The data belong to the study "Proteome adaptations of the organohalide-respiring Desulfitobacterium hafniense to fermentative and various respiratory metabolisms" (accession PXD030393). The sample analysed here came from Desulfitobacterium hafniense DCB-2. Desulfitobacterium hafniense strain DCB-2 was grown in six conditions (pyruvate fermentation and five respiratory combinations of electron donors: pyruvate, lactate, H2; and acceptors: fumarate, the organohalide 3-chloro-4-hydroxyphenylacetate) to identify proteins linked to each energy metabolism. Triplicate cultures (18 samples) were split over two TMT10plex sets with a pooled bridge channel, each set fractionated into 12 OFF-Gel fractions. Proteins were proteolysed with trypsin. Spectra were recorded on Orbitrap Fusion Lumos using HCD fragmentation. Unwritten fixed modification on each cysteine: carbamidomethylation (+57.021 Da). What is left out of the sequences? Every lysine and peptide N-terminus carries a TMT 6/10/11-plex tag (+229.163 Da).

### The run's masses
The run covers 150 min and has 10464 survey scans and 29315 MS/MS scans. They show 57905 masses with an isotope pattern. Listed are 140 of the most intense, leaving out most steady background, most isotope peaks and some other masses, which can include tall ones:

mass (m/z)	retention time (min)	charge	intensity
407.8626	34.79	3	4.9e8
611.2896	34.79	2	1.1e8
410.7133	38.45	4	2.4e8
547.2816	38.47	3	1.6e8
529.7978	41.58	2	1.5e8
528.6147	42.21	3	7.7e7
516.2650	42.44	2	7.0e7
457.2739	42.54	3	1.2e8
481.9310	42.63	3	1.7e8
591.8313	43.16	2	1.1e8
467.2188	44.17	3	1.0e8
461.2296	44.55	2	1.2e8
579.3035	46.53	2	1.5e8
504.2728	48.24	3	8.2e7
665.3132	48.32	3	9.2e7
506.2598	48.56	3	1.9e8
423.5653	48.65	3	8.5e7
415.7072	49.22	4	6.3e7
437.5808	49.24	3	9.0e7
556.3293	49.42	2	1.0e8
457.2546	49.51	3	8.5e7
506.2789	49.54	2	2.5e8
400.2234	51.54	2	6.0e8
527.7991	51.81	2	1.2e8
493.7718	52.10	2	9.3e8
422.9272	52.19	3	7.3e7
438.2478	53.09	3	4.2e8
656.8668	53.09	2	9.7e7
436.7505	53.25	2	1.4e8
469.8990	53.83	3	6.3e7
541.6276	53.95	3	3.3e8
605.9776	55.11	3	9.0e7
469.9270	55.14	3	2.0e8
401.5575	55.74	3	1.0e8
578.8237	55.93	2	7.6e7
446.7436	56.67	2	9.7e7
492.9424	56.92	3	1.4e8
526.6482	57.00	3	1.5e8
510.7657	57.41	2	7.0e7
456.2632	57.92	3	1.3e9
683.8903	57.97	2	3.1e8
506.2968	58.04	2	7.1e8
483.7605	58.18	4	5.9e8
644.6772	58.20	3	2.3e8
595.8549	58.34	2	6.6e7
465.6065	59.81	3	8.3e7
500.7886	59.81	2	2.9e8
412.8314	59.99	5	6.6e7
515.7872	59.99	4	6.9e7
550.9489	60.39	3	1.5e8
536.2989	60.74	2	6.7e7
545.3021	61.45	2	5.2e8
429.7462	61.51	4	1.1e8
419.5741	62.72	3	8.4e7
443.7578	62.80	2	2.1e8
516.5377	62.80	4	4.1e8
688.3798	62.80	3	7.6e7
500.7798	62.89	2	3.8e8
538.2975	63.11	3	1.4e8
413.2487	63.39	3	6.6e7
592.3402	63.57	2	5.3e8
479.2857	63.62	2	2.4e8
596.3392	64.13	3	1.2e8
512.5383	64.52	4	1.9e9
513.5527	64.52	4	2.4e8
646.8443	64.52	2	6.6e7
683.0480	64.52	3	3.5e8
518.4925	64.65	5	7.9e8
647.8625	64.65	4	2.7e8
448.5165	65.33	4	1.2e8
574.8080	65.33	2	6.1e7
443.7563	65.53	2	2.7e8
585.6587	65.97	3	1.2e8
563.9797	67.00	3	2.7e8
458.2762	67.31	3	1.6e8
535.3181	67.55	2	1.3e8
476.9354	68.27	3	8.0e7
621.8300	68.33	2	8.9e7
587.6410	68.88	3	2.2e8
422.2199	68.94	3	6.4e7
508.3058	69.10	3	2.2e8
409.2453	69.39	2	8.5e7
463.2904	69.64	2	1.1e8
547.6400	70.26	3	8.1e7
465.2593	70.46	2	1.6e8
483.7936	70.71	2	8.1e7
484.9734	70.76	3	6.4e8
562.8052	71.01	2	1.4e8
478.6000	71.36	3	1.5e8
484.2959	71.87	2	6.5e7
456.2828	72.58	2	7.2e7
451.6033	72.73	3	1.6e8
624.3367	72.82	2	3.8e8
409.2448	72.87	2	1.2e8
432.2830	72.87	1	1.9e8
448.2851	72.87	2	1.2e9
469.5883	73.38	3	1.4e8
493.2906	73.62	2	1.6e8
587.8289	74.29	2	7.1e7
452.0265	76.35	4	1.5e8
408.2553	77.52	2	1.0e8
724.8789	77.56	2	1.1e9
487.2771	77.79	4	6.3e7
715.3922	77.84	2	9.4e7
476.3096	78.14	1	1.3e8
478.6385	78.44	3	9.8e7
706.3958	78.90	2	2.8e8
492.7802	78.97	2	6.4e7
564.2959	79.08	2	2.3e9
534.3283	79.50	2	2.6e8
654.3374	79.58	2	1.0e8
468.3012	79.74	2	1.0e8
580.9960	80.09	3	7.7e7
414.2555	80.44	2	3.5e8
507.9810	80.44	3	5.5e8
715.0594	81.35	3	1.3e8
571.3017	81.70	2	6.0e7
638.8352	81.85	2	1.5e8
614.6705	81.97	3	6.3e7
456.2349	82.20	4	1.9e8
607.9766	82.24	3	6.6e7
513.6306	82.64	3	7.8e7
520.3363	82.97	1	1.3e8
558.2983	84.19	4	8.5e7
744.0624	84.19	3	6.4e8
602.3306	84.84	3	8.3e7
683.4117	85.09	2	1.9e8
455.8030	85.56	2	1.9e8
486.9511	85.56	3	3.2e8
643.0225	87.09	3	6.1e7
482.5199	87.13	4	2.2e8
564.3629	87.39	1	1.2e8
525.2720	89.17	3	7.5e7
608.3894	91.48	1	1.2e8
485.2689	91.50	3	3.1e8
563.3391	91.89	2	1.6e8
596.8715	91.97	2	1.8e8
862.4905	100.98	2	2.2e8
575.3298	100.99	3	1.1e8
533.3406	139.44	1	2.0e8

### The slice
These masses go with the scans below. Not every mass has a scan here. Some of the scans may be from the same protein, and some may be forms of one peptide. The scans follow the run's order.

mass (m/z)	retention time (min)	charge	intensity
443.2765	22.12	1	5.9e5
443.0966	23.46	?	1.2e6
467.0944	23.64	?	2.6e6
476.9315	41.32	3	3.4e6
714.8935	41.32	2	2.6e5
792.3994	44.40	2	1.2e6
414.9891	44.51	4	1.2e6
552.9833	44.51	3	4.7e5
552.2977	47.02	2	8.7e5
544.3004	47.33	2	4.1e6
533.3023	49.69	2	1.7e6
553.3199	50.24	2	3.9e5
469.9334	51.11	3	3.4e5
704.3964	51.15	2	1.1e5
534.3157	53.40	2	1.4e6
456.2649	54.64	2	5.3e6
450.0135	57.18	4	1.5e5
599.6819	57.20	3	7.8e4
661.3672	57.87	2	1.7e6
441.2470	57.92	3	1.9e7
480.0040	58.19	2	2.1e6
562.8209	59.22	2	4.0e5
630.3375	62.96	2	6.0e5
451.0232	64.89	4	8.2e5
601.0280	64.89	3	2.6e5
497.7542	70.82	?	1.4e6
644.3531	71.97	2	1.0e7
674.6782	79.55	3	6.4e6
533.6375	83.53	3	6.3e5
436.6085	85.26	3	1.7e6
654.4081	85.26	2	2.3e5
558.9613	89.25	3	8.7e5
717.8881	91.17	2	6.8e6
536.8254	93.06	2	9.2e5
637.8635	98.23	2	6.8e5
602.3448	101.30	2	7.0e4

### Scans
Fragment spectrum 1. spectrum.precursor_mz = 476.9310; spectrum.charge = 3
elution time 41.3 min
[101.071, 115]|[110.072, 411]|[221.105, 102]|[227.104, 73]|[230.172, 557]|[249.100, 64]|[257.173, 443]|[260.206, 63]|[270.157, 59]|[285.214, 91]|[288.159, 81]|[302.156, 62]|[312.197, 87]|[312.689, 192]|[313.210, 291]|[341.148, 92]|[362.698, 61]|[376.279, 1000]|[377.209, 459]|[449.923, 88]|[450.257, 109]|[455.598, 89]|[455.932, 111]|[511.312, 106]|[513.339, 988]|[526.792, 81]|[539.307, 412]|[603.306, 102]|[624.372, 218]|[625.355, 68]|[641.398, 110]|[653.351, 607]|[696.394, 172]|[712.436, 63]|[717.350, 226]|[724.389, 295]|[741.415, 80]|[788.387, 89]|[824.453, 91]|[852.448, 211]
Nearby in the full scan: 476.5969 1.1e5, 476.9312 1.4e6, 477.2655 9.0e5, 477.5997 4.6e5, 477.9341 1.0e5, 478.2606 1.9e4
Annotated peaks: y1 +K (376.279), y2 +H (513.339), y2^2+ (257.173), y3 +Q (641.398), y4 +A (712.436), y7^2+ +PEN (526.792), b1 +M(ox) (377.209), b3 +PE (603.306), b4 +N (717.350), b5 +A (788.387), y3-17 (624.372), y3-17^2+ (312.689), b3-64 (539.307), b4-64 (653.351), b5-64 (724.389), b6-64 (852.448), parent-64^3+ (455.598), internal PE (227.104), internal PEN (341.148), immonium Q (101.071), immonium H (110.072), tag ion (230.172), parent-64^3+ isotope (455.932)
Best candidate: M(ox)PENAQHK [confident]
Source protein: Stage IV sporulation protein A (Dhaf_3378, B8G2P6)

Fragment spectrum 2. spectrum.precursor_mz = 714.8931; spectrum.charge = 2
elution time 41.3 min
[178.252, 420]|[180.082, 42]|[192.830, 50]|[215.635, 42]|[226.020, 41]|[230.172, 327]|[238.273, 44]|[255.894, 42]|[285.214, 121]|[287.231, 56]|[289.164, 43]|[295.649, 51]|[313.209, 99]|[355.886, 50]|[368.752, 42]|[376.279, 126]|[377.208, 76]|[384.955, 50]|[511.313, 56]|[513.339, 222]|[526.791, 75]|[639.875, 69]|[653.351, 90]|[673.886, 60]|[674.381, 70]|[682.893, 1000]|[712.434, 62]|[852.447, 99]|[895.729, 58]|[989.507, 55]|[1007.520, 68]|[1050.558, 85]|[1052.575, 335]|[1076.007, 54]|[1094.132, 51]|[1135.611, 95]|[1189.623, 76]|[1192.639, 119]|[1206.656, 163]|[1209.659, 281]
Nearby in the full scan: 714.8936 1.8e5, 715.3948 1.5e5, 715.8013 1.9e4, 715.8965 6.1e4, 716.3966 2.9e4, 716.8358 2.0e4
The same neutral mass as scan 1, at another charge and at about the same time. Shared peaks include scan 1's b1, y1, y2, y4 and y7^2+.
Annotated peaks: y1 +K (376.279), y2 +H (513.339), y4 +AQ (712.434), y7 +PEN (1052.575), y7^2+ (526.791), b1 +M(ox) (377.208), b4-64 (653.351), b6-64 (852.447), b7-64 (989.507), parent-64^2+ (682.893), tag ion (230.172)
Best candidate: M(ox)PENAQHK [confident]
Source protein: Stage IV sporulation protein A (Dhaf_3378, B8G2P6)

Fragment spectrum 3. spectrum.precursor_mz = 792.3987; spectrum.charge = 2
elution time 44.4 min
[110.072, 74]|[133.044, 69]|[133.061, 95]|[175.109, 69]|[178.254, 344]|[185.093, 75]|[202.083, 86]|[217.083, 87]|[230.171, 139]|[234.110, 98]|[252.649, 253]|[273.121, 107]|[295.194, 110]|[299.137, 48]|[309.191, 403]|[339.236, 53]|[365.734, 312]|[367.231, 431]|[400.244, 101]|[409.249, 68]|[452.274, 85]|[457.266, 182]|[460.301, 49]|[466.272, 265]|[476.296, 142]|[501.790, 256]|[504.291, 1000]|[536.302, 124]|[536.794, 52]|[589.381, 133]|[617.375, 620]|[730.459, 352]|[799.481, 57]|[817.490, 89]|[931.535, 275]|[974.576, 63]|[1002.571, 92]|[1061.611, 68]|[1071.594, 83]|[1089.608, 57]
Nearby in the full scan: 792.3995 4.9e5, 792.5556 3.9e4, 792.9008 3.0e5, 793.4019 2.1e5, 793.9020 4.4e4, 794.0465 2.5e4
Annotated peaks: y1 +N (133.061), y2 +T (234.110), b1 +H (367.231), b2 +H (504.291), b3 +I (617.375), b4 +L (730.459), b5 +S (817.490), b6 +N (931.535), b6^2+ (466.272), b7 +A (1002.571), b7^2+ (501.790), b8 +S (1089.608), y2-17 (217.083), b5-18 (799.481), b6-18^2+ (457.266), b8-18 (1071.594), b8-18^2+ (536.302), b8-17^2+ (536.794), a1 (339.236), a2 (476.296), a3 (589.381), a7 (974.576), a8 (1061.611), internal SN (202.083), internal SNA (273.121), immonium H (110.072), immonium C(cam) (133.044), tag ion (230.171)
Best candidate: HHILSNASCTTN [leaning]; HHIISNASCTTN [doubtful]
Source protein: Glyceraldehyde-3-phosphate dehydrogenase (Dhaf_2756, B8FWG9)

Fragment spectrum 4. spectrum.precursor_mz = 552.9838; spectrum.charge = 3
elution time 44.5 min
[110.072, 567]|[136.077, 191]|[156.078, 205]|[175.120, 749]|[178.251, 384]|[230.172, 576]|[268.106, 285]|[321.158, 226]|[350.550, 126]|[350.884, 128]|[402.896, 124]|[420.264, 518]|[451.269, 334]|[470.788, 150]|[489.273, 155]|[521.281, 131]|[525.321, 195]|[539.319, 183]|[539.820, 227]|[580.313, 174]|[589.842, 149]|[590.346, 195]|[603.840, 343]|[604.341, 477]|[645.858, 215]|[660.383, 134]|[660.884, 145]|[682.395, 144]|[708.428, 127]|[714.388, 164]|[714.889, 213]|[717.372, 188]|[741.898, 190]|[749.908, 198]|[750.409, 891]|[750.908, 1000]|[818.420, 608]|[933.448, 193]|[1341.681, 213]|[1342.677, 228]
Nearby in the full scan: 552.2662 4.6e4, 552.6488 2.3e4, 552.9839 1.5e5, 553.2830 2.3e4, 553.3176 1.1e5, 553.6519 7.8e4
Annotated peaks: y1 +R (175.120), y3 +IY (451.269), y4 +E (580.313), y5 +H (717.372), y6 +T (818.420), y7 +D (933.448), y8^2+ +K (645.858), b3^2+ +HKD (420.264), b4^2+ +T (470.788), b5^2+ +H (539.319), b6^2+ +E (603.840), b7^2+ +I (660.383), y2-17 (321.158), immonium H (110.072), immonium Y (136.077), tag ion (230.172), b5^2+ isotope (539.820), b6^2+ isotope (604.341), b7^2+ isotope (660.884)
Best candidate: HKDTHEIYR [confident]
Source protein: Nitrilase/cyanide hydratase and apolipoprotein N-acyltransferase (Dhaf_0304, B8G0V2)

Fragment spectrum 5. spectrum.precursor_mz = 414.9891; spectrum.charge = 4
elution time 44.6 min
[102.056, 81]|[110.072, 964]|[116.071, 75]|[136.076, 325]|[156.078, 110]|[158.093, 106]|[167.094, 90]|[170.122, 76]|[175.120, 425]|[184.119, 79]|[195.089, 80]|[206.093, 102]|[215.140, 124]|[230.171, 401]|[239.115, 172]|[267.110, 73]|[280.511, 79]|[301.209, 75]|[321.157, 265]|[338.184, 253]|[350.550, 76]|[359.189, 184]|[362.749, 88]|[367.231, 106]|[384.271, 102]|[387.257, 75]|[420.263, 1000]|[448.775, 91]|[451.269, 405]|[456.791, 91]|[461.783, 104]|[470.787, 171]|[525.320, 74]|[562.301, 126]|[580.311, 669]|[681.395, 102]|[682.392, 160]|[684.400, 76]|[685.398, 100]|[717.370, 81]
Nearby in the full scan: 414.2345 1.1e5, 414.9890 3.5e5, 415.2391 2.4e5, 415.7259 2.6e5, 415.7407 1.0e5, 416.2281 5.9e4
Same neutral mass as scan 4, at another charge and at about the same time. The peaks in common include scan 4's b3^2+, b4^2+, y1, y3, y4 and y5.
Annotated peaks: y1 +R (175.120), y2 +Y (338.184), y3 +I (451.269), y4 +E (580.311), y5 +H (717.370), y5^2+ (359.189), b1 +H (367.231), b1^2+ (184.119), b2^2+ +K (362.749), b3^2+ +D (420.263), b3^3+ (280.511), b4^2+ +T (470.787), y1-17 (158.093), y2-17 (321.157), y4-18 (562.301), b4-18^2+ (461.783), internal TH (239.115), internal HE (267.110), immonium E (102.056), immonium H (110.072), immonium Y (136.076), tag ion (230.171)
Best candidate: HKDTHEIYR [confident]
Source protein: Nitrilase/cyanide hydratase and apolipoprotein N-acyltransferase (Dhaf_0304, B8G0V2)

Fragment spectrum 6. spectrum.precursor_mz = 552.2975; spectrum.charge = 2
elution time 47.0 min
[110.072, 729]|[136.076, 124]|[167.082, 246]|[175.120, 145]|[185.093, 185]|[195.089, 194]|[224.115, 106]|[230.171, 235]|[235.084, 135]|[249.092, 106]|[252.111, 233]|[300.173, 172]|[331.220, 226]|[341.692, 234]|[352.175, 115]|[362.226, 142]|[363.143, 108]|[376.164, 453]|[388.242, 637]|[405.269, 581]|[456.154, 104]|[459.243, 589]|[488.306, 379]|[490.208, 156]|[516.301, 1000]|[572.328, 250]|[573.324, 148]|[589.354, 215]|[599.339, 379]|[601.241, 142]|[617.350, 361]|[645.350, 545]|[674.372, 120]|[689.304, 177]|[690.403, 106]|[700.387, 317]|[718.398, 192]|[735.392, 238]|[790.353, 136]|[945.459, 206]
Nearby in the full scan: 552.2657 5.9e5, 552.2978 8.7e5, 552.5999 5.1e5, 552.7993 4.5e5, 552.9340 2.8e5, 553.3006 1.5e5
Annotated peaks: y1 +R (175.120), y5 (645.350), b3 +GGN(deam) (459.243), b4 +I (572.328), b5 +Y (735.392), y3-17 (352.175), immonium H (110.072), immonium Y (136.076), tag ion (230.171)
Best candidate: GGN(deam)IYHGR [confident]
Source protein: Large ribosomal subunit protein uL18 (rplR, B8G1Y2)

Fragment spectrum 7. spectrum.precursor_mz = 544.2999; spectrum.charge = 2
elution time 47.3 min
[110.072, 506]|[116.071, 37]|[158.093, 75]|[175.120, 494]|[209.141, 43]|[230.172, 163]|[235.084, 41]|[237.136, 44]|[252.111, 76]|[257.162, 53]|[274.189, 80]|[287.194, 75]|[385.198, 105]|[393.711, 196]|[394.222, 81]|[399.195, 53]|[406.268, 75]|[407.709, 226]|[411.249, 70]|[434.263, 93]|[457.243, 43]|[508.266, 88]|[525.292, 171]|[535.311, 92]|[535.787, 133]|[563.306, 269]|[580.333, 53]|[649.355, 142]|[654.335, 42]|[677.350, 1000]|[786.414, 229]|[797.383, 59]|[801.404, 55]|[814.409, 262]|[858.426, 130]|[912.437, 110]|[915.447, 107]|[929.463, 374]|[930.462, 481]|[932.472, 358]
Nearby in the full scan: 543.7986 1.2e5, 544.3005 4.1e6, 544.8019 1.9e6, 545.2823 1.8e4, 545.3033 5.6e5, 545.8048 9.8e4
Annotated peaks: y1 +R (175.120), y2 +V (274.189), y3 +H (411.249), y4 +N (525.292), y5 +E (654.335), y6 +F (801.404), b1 +G (287.194), b2 +F (434.263), b3 +E (563.306), b4 +N (677.350), b5 +H (814.409), b5^2+ (407.709), b6^2+ +V (457.243), y1-17 (158.093), y2-17 (257.162), y3-17 (394.222), y4-17 (508.266), b5-17 (797.383), b5-17^2+ (399.195), a2 (406.268), a3 (535.311), a4 (649.355), a5 (786.414), parent-17^2+ (535.787), internal HV-28 (209.141), internal HV (237.136), internal NH (252.111), immonium H (110.072), tag ion (230.172)
Best candidate: GFENHVR [confident]
Source protein: PEP-utilising protein mobile region (Dhaf_4241, B8FUH8)

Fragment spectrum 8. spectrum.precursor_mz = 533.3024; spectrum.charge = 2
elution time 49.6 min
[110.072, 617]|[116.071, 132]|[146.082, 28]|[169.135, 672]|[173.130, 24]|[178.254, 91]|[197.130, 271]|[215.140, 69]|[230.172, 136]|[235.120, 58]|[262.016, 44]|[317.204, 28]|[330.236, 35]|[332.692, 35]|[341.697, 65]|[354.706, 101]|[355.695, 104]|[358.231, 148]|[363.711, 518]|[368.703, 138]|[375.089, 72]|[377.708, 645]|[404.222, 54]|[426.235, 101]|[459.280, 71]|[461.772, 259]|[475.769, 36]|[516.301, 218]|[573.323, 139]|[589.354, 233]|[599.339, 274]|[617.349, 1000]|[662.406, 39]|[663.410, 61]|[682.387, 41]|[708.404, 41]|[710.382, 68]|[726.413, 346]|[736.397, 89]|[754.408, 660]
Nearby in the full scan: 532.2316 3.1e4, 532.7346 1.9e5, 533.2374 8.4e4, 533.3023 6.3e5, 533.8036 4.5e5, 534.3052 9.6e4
Annotated peaks: y1 +P (116.071), y2 +V (215.140), b1 +Q (358.231), b2 +T (459.280), b3 +G (516.301), b4 +T (617.349), b5 +H (754.408), b5^2+ (377.708), b6^2+ +P (426.235), b7^2+ +V (475.769), y2-18 (197.130), b4-18 (599.339), b5-18 (736.397), b5-18^2+ (368.703), a1 (330.236), a4 (589.354), a5 (726.413), internal HP (235.120), immonium H (110.072), tag ion (230.172)
Best candidate: QTGTHPVP [confident]
Source protein: TsaA-like domain-containing protein (Dhaf_2238, B8FSQ9)

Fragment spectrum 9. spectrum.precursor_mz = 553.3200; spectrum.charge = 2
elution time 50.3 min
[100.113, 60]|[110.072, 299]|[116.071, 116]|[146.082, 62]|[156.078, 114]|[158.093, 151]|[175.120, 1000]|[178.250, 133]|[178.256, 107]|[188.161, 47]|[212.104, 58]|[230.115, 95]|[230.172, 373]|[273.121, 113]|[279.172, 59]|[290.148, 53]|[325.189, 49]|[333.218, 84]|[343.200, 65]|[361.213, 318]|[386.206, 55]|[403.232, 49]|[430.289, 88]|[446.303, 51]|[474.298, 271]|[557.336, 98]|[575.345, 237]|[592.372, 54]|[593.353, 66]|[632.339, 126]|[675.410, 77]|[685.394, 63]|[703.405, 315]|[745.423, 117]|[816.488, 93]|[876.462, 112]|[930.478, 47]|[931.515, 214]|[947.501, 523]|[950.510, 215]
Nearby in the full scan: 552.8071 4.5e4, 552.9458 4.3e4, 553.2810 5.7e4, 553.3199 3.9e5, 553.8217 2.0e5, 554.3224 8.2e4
Annotated peaks: y1 +R (175.120), y2 +D (290.148), y3 +I (403.232), y5 +TQ (632.339), y6 +I (745.423), b1 +M (361.213), b2 +I (474.298), b3 +T (575.345), b4 +Q (703.405), b5 +I (816.488), b6 +D (931.515), y1-17 (158.093), y2-17 (273.121), y3-17 (386.206), b3-18 (557.336), b4-18 (685.394), a1 (333.218), a2 (446.303), a4 (675.410), internal TQ-18 (212.104), internal TQ (230.115), internal ITQ-18 (325.189), internal ITQ (343.200), tag ion (230.172)
Best candidate: MITQIDR [confident]
Source protein: Large ribosomal subunit protein uL18 (rplR, B8G1Y2)

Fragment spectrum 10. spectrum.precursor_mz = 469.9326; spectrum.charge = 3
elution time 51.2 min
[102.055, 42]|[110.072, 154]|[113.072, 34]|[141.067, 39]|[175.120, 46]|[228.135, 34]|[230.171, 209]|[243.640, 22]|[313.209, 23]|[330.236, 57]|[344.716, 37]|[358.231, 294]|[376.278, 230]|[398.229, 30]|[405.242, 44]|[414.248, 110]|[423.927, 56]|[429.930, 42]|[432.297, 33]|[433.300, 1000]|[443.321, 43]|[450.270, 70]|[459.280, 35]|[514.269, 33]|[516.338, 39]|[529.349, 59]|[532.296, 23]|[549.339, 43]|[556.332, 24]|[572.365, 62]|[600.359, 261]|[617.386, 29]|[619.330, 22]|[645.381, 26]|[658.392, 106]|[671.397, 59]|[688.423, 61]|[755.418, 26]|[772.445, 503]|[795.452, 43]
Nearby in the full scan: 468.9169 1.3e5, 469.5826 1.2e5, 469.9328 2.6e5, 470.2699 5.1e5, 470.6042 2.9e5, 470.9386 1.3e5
Annotated peaks: y1 +R (175.120), y4 +LLQ (529.349), y5 +E (658.392), y6 +H (795.452), y6^2+ (398.229), b2 +M(ox)H (514.269), b2-64 (450.270), b3-64 (549.339), immonium E (102.055), immonium H (110.072), tag ion (230.171)
Best candidate: M(ox)HVHELLQR [fairly confident]
Source protein: Sigma54 specific transcriptional regulator, Fis family (Dhaf_0233, B8G0N2)

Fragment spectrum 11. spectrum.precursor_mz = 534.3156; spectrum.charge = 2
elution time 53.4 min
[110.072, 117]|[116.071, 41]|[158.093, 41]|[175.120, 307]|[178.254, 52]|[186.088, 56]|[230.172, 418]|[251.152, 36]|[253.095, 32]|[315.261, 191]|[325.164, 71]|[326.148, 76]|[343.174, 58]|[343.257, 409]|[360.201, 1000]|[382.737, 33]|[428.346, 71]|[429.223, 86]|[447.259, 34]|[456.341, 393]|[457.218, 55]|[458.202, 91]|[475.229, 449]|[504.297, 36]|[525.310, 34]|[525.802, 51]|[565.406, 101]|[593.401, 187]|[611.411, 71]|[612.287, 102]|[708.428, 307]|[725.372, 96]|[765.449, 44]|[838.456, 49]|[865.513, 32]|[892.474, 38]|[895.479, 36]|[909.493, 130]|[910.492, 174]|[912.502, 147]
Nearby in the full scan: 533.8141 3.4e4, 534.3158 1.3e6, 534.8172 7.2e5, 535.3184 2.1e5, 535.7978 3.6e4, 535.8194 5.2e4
Annotated peaks: y1 +R (175.120), y3 +GQ (360.201), y4 +N(deam) (475.229), y5 +H (612.287), y6 +L (725.372), b1 +L (343.257), b2 +L (456.341), b3 +H (593.401), b4 +N(deam) (708.428), b5 +G (765.449), b6^2+ +Q (447.259), y1-17 (158.093), y3-17 (343.174), y4-18 (457.218), y4-17 (458.202), a1 (315.261), a2 (428.346), a3 (565.406), parent-18^2+ (525.310), parent-17^2+ (525.802), internal GQ (186.088), internal LH (251.152), internal HN(deam) (253.095), immonium H (110.072), tag ion (230.172)
Best candidate: LLHN(deam)GQR [confident]
Source protein: PEP-utilising protein mobile region (Dhaf_4241, B8FUH8)

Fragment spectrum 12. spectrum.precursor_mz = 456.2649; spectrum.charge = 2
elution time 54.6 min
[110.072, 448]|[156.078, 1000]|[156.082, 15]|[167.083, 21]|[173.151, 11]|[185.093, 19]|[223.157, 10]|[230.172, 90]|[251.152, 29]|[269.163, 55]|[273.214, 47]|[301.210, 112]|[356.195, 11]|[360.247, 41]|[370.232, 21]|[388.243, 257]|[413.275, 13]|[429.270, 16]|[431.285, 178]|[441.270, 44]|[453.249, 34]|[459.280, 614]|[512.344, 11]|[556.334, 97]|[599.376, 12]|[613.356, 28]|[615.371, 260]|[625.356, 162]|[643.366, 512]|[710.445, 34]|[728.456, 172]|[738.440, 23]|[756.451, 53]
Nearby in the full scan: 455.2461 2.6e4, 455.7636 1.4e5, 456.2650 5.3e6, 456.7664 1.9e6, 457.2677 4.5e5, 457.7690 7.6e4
Annotated peaks: y1 +H (156.078), y2 +L (269.163), y3 +S (356.195), y4 +P (453.249), b1 +A (301.210), b2 +S (388.243), b3 +A (459.280), b4 +P (556.334), b5 +S (643.366), b6 +L (756.451), y2-18 (251.152), b2-18 (370.232), b3-18 (441.270), b5-18 (625.356), b6-18 (738.440), a1 (273.214), a2 (360.247), a3 (431.285), a5 (615.371), a6 (728.456), internal PS-18 (167.083), internal PS (185.093), immonium H (110.072), tag ion (230.172)
Best candidate: ASAPSLH [confident]
Source protein: Stage IV sporulation protein A (Dhaf_3378, B8G2P6)

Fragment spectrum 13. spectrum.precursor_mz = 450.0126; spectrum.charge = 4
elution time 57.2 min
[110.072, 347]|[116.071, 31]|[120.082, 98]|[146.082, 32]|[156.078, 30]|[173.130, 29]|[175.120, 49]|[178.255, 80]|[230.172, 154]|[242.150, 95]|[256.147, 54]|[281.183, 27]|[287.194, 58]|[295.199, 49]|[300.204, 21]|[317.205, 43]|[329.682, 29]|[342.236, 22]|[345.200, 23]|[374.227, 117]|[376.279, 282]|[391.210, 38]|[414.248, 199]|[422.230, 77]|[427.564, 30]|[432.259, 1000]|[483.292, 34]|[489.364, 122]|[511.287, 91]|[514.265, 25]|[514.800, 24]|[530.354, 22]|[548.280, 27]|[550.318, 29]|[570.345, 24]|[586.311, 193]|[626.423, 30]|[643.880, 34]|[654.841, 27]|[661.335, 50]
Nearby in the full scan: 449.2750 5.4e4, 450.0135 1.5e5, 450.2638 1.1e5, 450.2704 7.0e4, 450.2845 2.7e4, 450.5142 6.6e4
Annotated peaks: y1 +K (376.279), y2 +L (489.364), y3 +H (626.423), y7^2+ (570.345), y8^2+ +F (643.880), b1 +S (317.205), b2 +G (374.227), b3 +H (511.287), b3^2+ (256.147), b4^2+ +F (329.682), b8^2+ (586.311), b8^3+ (391.210), b9^2+ +H (654.841), a3 (483.292), internal IRED (514.265), immonium H (110.072), immonium F (120.082), tag ion (230.172)
Best candidate: SGHFIREDHLK [confident]
Source protein: Cyclic pyranopterin monophosphate synthase (moaC, B8FNT2)

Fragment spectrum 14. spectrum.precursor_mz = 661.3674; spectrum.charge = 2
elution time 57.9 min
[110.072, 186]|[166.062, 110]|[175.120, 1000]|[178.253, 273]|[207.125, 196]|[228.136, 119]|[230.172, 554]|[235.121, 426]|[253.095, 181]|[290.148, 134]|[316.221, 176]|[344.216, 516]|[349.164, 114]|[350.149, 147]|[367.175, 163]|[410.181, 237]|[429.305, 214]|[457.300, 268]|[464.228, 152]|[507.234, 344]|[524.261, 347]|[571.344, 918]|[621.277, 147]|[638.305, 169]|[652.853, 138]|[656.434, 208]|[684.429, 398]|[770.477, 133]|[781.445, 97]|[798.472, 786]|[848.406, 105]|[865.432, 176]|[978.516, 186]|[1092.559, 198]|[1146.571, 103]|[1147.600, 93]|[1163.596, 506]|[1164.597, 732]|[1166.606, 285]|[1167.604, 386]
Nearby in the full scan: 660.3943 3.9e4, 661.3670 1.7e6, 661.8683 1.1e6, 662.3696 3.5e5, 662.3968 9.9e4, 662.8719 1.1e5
Annotated peaks: y1 +R (175.120), y2 +D (290.148), y4 +PH (524.261), y5 +N (638.305), y7 +NI (865.432), y8 +L (978.516), b1 +N (344.216), b2 +L (457.300), b3 +N (571.344), b4 +I (684.429), b5 +N (798.472), y3-17 (410.181), y4-17 (507.234), y5-17 (621.277), y7-17 (848.406), b5-17 (781.445), a1 (316.221), a2 (429.305), a4 (656.434), a5 (770.477), parent-17^2+ (652.853), internal PH-28 (207.125), internal LN (228.136), internal PH (235.121), internal HD (253.095), internal NPH (349.164), internal PHD (350.149), immonium H (110.072), tag ion (230.172)
Best candidate: NLNINPHDR [confident]
Source protein: ABC transporter related (Dhaf_2548, B8FV66)

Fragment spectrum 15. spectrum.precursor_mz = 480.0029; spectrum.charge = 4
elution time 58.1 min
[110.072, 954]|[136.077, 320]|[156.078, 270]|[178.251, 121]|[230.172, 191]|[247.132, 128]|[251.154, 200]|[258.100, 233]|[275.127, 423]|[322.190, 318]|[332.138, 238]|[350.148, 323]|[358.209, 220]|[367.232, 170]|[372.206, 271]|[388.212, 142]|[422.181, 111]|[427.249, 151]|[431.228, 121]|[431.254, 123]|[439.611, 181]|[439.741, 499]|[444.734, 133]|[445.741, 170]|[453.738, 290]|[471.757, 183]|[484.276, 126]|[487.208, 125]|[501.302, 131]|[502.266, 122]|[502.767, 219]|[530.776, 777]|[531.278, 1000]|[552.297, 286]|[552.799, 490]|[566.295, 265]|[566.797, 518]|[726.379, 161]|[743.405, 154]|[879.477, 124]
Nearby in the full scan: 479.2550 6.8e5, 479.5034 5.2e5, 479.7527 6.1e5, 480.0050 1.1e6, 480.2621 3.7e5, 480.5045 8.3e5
Annotated peaks: none
Best candidate: unknown

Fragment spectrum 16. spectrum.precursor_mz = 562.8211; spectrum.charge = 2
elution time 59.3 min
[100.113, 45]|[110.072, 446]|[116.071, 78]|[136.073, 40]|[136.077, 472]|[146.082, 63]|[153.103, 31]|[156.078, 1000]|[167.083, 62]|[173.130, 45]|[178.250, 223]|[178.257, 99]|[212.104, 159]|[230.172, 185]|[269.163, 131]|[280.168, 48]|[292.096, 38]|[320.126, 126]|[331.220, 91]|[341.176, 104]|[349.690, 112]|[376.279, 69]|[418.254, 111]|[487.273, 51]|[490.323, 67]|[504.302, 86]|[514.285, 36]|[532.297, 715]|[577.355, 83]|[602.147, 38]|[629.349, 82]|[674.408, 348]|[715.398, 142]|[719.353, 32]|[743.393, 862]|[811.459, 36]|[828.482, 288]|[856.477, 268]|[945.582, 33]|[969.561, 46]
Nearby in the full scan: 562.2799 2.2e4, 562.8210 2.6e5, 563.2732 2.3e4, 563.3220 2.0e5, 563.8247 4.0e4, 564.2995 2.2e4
Annotated peaks: y1 +H (156.078), y2 +I (269.163), b1 +T (331.220), b2 +S (418.254), b3 +N (532.297), b4 +P (629.349), b5 +N (743.393), b6 +I (856.477), b7 +I (969.561), b3-18 (514.285), a3 (504.302), a5 (715.398), a6 (828.482), internal NP (212.104), immonium H (110.072), tag ion (230.172)
Best candidate: TSNPNIIH [confident]
Source protein: HTH OST-type domain-containing protein (Dhaf_2652, B8FW66)

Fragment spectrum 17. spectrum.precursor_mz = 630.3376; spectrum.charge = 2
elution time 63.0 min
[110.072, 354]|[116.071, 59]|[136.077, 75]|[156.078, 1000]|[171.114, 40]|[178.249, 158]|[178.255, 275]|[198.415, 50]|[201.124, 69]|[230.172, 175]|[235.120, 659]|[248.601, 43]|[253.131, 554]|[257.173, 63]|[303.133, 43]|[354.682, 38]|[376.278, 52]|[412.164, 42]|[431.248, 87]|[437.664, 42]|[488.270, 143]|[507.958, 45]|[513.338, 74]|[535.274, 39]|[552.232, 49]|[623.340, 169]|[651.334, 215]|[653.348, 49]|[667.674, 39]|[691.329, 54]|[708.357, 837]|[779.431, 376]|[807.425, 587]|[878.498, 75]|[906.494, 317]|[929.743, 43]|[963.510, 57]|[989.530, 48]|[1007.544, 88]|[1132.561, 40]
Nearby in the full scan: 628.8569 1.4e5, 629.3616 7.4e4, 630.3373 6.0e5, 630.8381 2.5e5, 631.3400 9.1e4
Annotated peaks: y1 +H (156.078), y2 +P (253.131), b2 +SN (431.248), b3 +G (488.270), b4 +Y (651.334), b5 +G (708.357), b6 +V (807.425), b7 +V (906.494), b8 +T (1007.544), y2-18 (235.120), b5-17 (691.329), b8-18 (989.530), a4 (623.340), a6 (779.431), a7 (878.498), internal VT (201.124), immonium H (110.072), immonium Y (136.077), tag ion (230.172)
Best candidate: SNGYGVVTPH [confident]
Source protein: Stage IV sporulation protein A (Dhaf_3378, B8G2P6)

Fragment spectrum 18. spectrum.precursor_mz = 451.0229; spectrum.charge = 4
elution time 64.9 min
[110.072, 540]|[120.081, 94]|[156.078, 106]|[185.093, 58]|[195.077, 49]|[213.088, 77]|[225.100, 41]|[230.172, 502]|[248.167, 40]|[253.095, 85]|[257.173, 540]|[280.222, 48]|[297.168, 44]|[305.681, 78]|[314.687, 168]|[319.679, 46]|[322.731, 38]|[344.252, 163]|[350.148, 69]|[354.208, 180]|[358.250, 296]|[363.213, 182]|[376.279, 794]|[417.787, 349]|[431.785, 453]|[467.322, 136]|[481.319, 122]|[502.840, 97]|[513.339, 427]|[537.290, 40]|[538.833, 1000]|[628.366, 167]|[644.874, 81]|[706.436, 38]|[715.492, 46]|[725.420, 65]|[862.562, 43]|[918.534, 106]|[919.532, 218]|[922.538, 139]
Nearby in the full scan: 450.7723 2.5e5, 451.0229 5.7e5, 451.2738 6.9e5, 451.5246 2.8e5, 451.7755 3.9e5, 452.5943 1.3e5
Annotated peaks: y1 +K (376.279), y2 +H (513.339), y2^2+ (257.173), y3 +D (628.366), y3^2+ (314.687), y4 +P (725.420), y4^2+ (363.213), b2^2+ +KG (322.731), b3 +A (715.492), b3^2+ (358.250), b4 +F (862.562), b4^2+ (431.785), b5^2+ +V (481.319), b6^2+ +D (538.833), b8^2+ +PD (644.874), y3-18^2+ (305.681), y4-18^2+ (354.208), internal DP-28 (185.093), internal DP (213.088), internal DH-28 (225.100), internal DH (253.095), internal PDH (350.148), immonium H (110.072), immonium F (120.081), tag ion (230.172)
Best candidate: KGAFVDPDHK [confident]
Source protein: Ferredoxin (Dhaf_4322, B8FUQ7)

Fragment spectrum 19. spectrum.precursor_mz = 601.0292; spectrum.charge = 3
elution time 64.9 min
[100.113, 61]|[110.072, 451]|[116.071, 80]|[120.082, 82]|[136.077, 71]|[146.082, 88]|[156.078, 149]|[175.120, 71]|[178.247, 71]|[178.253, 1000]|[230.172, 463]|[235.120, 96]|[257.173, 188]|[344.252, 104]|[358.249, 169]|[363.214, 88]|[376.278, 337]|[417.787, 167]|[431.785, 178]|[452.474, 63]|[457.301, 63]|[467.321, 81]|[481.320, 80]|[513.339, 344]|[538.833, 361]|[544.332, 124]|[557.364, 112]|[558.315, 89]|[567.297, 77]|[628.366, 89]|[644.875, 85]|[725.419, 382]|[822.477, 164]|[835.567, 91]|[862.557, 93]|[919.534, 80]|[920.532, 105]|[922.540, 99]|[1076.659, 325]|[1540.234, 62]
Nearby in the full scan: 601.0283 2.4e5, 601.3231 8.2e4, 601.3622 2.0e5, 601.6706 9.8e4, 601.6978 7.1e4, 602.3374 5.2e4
Same neutral mass as scan 18, at another charge and at about the same time. The peaks in common include that scan's b6^2+, b8^2+, y1, y2, y2^2+, y3, y4 and y4^2+.
Annotated peaks: y1 +K (376.278), y2 +H (513.339), y2^2+ (257.173), y3 +D (628.366), y4 +P (725.419), y4^2+ (363.214), b3^2+ +KGA (358.249), b4 +F (862.557), b4^2+ (431.785), b5^2+ +V (481.320), b6 +D (1076.659), b6^2+ (538.833), b8^2+ +PD (644.875), immonium H (110.072), immonium F (120.082), tag ion (230.172)
Best candidate: KGAFVDPDHK [confident]
Source protein: Ferredoxin (Dhaf_4322, B8FUQ7)

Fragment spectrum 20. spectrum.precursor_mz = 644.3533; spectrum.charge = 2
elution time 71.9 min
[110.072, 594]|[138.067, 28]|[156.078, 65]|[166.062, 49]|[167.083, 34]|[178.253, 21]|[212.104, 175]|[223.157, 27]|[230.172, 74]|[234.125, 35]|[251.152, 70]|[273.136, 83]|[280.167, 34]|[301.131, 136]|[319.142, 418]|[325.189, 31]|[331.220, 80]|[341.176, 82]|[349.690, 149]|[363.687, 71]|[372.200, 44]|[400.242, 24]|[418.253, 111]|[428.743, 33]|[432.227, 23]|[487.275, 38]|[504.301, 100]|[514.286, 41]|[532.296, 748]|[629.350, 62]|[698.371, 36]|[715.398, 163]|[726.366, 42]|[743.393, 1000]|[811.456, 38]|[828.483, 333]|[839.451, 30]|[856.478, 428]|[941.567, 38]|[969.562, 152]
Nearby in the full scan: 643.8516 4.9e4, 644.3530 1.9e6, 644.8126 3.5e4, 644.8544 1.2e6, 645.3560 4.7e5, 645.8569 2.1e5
Relative to scan 16, this peptide measures about 163.06 Da heavier. The peaks in common include scan 16's b1, b2, b3, b4, b5, b6 and b7. Shifted by that mass: that scan's y1 to 319.142 (y2 here), y2 to 432.227 (y3 here).
Annotated peaks: y2 +HY (319.142), y3 +I (432.227), b1 +T (331.220), b2 +S (418.253), b3 +N (532.296), b4 +P (629.350), b5 +N (743.393), b6 +I (856.478), b7 +I (969.562), y2-18 (301.131), b2-18 (400.242), b3-18 (514.286), b5-17 (726.366), b6-17 (839.451), a3 (504.301), a5 (715.398), a6 (828.483), a7 (941.567), internal NP (212.104), internal IH-28 (223.157), internal IH (251.152), internal PNI (325.189), immonium H (110.072), tag ion (230.172)
Best candidate: TSNPNIIHY [confident]
Source protein: HTH OST-type domain-containing protein (Dhaf_2652, B8FW66)

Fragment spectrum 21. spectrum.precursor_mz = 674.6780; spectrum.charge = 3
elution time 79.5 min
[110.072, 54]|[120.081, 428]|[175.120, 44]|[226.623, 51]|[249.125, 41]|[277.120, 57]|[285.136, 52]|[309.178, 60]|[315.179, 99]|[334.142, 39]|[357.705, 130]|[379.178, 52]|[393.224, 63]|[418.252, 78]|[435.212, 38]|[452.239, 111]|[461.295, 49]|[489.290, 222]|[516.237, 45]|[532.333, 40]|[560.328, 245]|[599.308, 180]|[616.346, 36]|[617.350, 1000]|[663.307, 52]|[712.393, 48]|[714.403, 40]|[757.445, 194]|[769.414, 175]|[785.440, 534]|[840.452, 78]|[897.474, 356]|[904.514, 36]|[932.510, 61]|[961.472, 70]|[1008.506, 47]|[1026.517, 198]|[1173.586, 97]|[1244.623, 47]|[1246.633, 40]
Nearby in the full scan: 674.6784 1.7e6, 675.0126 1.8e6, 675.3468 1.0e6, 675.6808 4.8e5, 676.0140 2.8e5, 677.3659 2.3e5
Annotated peaks: y1 +R (175.120), y3 +GM(ox) (379.178), y4 +H (516.237), y5 +F (663.307), y9 (961.472), b2 +ST (418.252), b3 +A (489.290), b4 +A (560.328), b5 +G (617.350), b6 +P (714.403), b7 +A (785.440), b8 +F (932.510), b12 (1246.633), y3-64 (315.179), y4-64 (452.239), y5-64 (599.308), y6-64 (712.393), y7-64 (769.414), y8-64 (840.452), y9-64 (897.474), y10-64 (1026.517), y11-64 (1173.586), y12-64 (1244.623), a3 (461.295), a4 (532.333), a7 (757.445), a8 (904.514), internal FE-28 (249.125), internal FE (277.120), internal FH (285.136), internal FEG (334.142), immonium H (110.072), immonium F (120.081)
Best candidate: STAAGPAFEGAGIFHGM(ox)R [confident]
Source protein: Ferredoxin (Dhaf_4322, B8FUQ7)

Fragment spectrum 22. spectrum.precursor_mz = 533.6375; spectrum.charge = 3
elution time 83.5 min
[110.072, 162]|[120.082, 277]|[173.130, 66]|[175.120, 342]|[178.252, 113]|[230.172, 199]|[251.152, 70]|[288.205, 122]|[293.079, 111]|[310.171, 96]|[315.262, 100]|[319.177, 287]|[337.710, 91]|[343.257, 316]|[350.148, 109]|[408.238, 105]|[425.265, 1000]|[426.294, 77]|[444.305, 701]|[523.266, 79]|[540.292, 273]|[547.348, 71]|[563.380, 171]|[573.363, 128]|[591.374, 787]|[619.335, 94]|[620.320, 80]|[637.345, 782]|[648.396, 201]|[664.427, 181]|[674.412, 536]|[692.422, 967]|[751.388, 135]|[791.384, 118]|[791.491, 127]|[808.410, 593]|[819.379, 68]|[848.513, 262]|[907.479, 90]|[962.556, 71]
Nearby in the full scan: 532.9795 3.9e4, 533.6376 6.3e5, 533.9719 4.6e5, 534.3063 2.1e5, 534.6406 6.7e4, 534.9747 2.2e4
Annotated peaks: y1 +R (175.120), y2 +L (288.205), y3 +H (425.265), y4 +D (540.292), y5 +P (637.345), y5^2+ (319.177), y6 +N (751.388), y7 +G (808.410), y8 +V (907.479), b1 +L (343.257), b2 +T (444.305), b3 +F (591.374), b4 +T (692.422), b5 +V (791.491), b6 +G (848.513), b7 +N (962.556), y3-17 (408.238), y4-17 (523.266), y5-18 (619.335), y5-17 (620.320), y5-18^2+ (310.171), y7-17 (791.384), b2-18 (426.294), b3-18 (573.363), b4-18 (674.412), a1 (315.262), a3 (563.380), a4 (664.427), internal HL (251.152), internal PDH (350.148), immonium H (110.072), immonium F (120.082), tag ion (230.172)
Best candidate: LTFTVGNPDHLR [confident]
Source protein: Peptidase M28 (Dhaf_4201, B8FTW6)

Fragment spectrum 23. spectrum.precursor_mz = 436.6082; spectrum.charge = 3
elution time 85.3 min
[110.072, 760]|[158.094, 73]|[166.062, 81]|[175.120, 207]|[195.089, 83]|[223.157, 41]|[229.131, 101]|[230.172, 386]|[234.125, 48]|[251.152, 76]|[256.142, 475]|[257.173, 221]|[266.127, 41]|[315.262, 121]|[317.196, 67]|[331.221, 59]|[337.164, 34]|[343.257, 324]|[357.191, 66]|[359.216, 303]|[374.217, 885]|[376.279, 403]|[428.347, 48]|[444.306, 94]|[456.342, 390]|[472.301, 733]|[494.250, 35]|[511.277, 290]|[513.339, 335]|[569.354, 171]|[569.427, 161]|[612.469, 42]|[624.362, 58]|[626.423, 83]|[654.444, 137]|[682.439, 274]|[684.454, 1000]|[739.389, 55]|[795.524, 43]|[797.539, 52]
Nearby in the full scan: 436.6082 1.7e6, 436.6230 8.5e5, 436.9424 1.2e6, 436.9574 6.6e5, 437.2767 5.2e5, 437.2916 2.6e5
Annotated peaks: y1 +R (175.120), y3 +AA (317.196), y4 +G (374.217), y5 +H (511.277), y5^2+ (256.142), y6 +I (624.362), y7 +D (739.389), b1 +L (343.257), b2 +L (456.342), b3 +L (569.427), b4 +D (684.454), b5 +I (797.539), y1-17 (158.094), y2-17 (229.131), y4-17 (357.191), y5-17 (494.250), a1 (315.262), a2 (428.347), internal HG (195.089), internal IH-28 (223.157), internal IH (251.152), internal HGA (266.127), internal HGAA (337.164), immonium H (110.072), tag ion (230.172)
Best candidate: LLLDIHGAAR [confident]
Source protein: Uncharacterized protein (Dhaf_0865, B8FX42)
Probably mixed in: ELPLLHK (3+), giving y1 (376.279), b2 (472.301), y2 (513.339), b3 (569.354), y3 (626.423), b4 (682.439), b5 (795.524)

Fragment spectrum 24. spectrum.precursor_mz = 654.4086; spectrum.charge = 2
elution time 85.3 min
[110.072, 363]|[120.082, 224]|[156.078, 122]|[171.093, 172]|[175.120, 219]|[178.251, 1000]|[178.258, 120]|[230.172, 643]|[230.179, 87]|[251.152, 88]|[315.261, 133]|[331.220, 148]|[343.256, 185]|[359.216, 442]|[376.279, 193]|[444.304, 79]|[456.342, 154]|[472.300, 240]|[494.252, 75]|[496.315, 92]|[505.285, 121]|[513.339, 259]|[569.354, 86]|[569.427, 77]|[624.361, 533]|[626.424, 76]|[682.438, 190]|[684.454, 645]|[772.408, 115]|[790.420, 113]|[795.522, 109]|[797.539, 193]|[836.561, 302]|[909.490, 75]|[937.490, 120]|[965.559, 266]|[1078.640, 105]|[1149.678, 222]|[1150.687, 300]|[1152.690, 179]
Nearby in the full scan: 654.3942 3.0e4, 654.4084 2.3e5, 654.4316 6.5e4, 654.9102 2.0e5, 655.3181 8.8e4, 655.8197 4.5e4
The same neutral mass as scan 23, in a different charge state and at about the same time. The peaks in common include scan 23's b1, b2, b3, b4, b5, y1 and y6.
Annotated peaks: y1 +R (175.120), y6 (624.361), y9 +LLD (965.559), b1 +L (343.256), b2 +L (456.342), b3 +L (569.427), b4 +D (684.454), b5 +I (797.539), b7^2+ +HG (496.315), y5-17 (494.252), a1 (315.261), immonium H (110.072), tag ion (230.172)
Best candidate: LLLDIHGAAR [confident]
Source protein: Uncharacterized protein (Dhaf_0865, B8FX42)
Probably mixed in: ELPLLHK (2+), giving y1 (376.279), b2 (472.300), y2 (513.339), b3 (569.354), y3 (626.424), b4 (682.438), b5 (795.522), y5 (836.561)

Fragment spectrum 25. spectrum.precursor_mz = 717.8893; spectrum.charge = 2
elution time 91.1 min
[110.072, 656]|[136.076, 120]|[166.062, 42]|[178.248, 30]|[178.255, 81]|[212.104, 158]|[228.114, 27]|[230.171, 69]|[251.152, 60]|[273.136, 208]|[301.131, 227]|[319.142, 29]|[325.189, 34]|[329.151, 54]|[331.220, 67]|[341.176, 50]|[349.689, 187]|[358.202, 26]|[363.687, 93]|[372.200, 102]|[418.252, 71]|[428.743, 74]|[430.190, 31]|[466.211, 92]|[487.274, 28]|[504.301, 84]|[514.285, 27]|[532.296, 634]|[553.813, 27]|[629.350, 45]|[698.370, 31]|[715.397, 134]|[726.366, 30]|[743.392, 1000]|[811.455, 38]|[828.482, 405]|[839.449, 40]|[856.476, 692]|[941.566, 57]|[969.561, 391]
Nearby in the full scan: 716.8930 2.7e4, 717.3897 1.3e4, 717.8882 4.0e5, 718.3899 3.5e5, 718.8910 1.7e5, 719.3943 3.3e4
Relative to scan 20, this peptide measures about 147.07 Da heavier. The peaks in common include scan 20's b1, b2, b3, b4, b5, b6 and b7. Moved by the same mass: that scan's y2 to 466.211 (y3 here).
Annotated peaks: y2 +YF (329.151), y3 +H (466.211), b1 +T (331.220), b2 +S (418.252), b3 +N (532.296), b4 +P (629.350), b5 +N (743.392), b6 +I (856.476), b7 +I (969.561), b8^2+ +H (553.813), b3-18 (514.285), b5-17 (726.366), b6-17 (839.449), a3 (504.301), a5 (715.397), a6 (828.482), a7 (941.566), internal NP (212.104), internal IH (251.152), internal HY-28 (273.136), internal HY (301.131), internal PNI (325.189), immonium H (110.072), immonium Y (136.076), tag ion (230.171)
Best candidate: TSNPNIIHYF [confident]
Source protein: HTH OST-type domain-containing protein (Dhaf_2652, B8FW66)

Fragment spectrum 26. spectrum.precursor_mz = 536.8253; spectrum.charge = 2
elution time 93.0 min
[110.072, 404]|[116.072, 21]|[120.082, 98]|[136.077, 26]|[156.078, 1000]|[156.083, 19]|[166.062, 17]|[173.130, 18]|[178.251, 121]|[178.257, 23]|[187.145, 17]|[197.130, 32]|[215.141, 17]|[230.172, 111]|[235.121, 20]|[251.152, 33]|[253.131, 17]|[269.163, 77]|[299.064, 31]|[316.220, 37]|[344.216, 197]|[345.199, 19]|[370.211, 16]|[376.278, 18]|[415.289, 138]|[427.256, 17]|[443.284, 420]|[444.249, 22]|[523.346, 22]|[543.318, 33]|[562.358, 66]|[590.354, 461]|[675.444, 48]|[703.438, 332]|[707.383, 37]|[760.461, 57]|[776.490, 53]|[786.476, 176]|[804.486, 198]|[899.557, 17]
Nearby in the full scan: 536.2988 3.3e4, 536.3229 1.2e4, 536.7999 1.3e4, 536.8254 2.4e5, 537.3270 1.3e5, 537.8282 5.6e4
Annotated peaks: y1 +H (156.078), y2 +L (269.163), y3 +T (370.211), b1 +N (344.216), b2 +V (443.284), b3 +F (590.354), b4 +L (703.438), b5 +T (804.486), y2-18 (251.152), b5-18 (786.476), b6-18 (899.557), a1 (316.220), a2 (415.289), a3 (562.358), a4 (675.444), a5 (776.490), internal LT-28 (187.145), internal LT-18 (197.130), internal LT (215.141), immonium H (110.072), immonium F (120.082), tag ion (230.172)
Best candidate: NVFLTLH [confident]
Source protein: Phosphonate ABC transporter, periplasmic phosphonate-binding protein (Dhaf_1232, B8G174)

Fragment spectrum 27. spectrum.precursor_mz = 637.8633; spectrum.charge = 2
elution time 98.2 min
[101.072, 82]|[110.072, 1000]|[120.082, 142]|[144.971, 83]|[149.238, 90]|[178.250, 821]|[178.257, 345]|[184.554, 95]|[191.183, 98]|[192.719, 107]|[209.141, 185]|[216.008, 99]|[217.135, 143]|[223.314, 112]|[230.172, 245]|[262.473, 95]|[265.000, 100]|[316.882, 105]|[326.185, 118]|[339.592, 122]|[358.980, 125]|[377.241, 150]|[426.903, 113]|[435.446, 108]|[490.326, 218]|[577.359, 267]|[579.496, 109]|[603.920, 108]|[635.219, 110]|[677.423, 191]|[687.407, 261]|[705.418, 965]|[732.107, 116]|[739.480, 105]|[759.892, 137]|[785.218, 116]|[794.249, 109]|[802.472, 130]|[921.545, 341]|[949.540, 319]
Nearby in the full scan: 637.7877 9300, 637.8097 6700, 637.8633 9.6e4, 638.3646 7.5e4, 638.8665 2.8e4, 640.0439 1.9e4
Annotated peaks: y3 +HVA (326.185), b1 +F (377.241), b2 +L (490.326), b3 +S (577.359), b4 +Q (705.418), b5 +P (802.472), b6 +F (949.540), b4-18 (687.407), a4 (677.423), a6 (921.545), immonium Q (101.072), immonium H (110.072), immonium F (120.082), tag ion (230.172)
Best candidate: FLSQPFHVA [confident]
Source protein: ATP synthase subunit beta (atpD, B8FZ34)

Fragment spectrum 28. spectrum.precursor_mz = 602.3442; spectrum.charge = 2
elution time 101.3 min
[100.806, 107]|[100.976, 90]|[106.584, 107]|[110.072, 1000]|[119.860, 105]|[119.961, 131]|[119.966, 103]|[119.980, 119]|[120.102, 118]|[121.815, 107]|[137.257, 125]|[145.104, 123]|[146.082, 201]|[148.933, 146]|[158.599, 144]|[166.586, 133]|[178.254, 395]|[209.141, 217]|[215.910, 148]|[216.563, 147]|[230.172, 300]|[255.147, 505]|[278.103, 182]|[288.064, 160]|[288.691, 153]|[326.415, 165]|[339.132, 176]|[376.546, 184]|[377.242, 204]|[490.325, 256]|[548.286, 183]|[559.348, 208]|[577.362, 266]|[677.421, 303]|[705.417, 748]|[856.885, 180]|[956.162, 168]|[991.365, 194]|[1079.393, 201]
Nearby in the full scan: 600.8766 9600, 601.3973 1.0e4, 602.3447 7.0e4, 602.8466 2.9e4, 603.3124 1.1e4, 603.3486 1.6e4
Compared with scan 27, this peptide measures about 71.04 Da lighter. Shared peaks include scan 27's b1, b2, b3 and b4. Moved by the same mass: scan 27's y3 to 255.147 (y2 here).
Annotated peaks: y2 +HV (255.147), b1 +F (377.242), b2 +L (490.325), b3 +S (577.362), b4 +Q (705.417), b3-18 (559.348), a4 (677.421), immonium H (110.072), tag ion (230.172)
Best candidate: FLSQPFHV [fairly confident]
Source protein: ATP synthase subunit beta (atpD, B8FZ34)

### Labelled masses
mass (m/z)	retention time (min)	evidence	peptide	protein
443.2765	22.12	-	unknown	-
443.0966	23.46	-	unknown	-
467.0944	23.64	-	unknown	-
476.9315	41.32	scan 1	M(ox)PENAQHK	Stage IV sporulation protein A (B8G2P6)
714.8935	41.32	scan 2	M(ox)PENAQHK	Stage IV sporulation protein A (B8G2P6)
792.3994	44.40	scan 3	HHILSNASCTTN (I or L uncertain)	Glyceraldehyde-3-phosphate dehydrogenase (B8FWG9)
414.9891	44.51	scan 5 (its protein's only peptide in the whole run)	HKDTHEIYR	Nitrilase/cyanide hydratase and apolipoprotein N-acyltransferase (B8G0V2) (rests on one peptide)
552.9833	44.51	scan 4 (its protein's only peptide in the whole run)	HKDTHEIYR	Nitrilase/cyanide hydratase and apolipoprotein N-acyltransferase (B8G0V2) (rests on one peptide)
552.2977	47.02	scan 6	GGN(deam)IYHGR	rplR
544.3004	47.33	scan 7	GFENHVR	PEP-utilising protein mobile region (B8FUH8)
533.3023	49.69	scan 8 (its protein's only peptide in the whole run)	QTGTHPVP	TsaA-like domain-containing protein (B8FSQ9) (rests on one peptide)
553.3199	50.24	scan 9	MITQIDR	rplR
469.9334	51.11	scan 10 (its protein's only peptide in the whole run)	M(ox)HVHELLQR	Sigma54 specific transcriptional regulator, Fis family (B8G0N2) (rests on one peptide)
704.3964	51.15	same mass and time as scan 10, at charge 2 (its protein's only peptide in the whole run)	M(ox)HVHELLQR	Sigma54 specific transcriptional regulator, Fis family (B8G0N2) (rests on one peptide)
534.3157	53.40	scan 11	LLHN(deam)GQR	PEP-utilising protein mobile region (B8FUH8)
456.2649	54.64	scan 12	ASAPSLH	Stage IV sporulation protein A (B8G2P6)
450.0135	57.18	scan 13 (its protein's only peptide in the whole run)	SGHFIREDHLK	moaC (rests on one peptide)
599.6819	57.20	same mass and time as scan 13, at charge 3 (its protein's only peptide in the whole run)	SGHFIREDHLK	moaC (rests on one peptide)
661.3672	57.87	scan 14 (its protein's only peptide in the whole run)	NLNINPHDR	ABC transporter related (B8FV66) (rests on one peptide)
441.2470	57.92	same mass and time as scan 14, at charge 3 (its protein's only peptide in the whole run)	NLNINPHDR	ABC transporter related (B8FV66) (rests on one peptide)
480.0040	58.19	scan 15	unknown	-
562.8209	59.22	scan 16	TSNPNIIH	HTH OST-type domain-containing protein (B8FW66)
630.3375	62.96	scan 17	SNGYGVVTPH	Stage IV sporulation protein A (B8G2P6)
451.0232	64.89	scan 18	KGAFVDPDHK	Ferredoxin (B8FUQ7)
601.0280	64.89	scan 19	KGAFVDPDHK	Ferredoxin (B8FUQ7)
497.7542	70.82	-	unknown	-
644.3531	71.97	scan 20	TSNPNIIHY	HTH OST-type domain-containing protein (B8FW66)
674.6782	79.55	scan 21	STAAGPAFEGAGIFHGM(ox)R	Ferredoxin (B8FUQ7)
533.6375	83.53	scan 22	LTFTVGNPDHLR	Peptidase M28 (B8FTW6)
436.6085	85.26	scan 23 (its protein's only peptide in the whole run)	LLLDIHGAAR	Uncharacterized protein (B8FX42) (rests on one peptide)
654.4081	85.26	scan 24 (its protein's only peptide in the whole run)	LLLDIHGAAR	Uncharacterized protein (B8FX42) (rests on one peptide)
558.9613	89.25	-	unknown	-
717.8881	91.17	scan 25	TSNPNIIHYF	HTH OST-type domain-containing protein (B8FW66)
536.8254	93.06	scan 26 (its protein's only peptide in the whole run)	NVFLTLH	Phosphonate ABC transporter, periplasmic phosphonate-binding protein (B8G174) (rests on one peptide)
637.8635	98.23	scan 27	FLSQPFHVA	atpD
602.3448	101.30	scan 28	FLSQPFHV	atpD

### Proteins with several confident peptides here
- Scans 1, 2, 12 and 17: 3 peptides of Stage IV sporulation protein A (Dhaf_3378, B8G2P6). These scans cover residues 364-373, 397-403 and 466-473 of its 494 residues.
- Scans 6 and 9: 2 peptides of Large ribosomal subunit protein uL18 (rplR, B8G1Y2). These scans cover residues 1-7 and 100-107 of its 122 residues.
- Scans 7 and 11: 2 peptides of PEP-utilising protein mobile region (Dhaf_4241, B8FUH8). These scans cover residues 106-112 and 540-546 of its 560 residues.
- Scans 16, 20 and 25: 3 peptides of HTH OST-type domain-containing protein (Dhaf_2652, B8FW66). These scans cover residues 236-245 of its 253 residues.
- Scans 18, 19 and 21: 2 peptides of Ferredoxin (Dhaf_4322, B8FUQ7). These scans cover residues 379-396 and 446-455 of its 611 residues.
- Scans 27 and 28: 2 peptides of ATP synthase subunit beta (atpD, B8FZ34). These scans cover residues 403-411 of its 465 residues.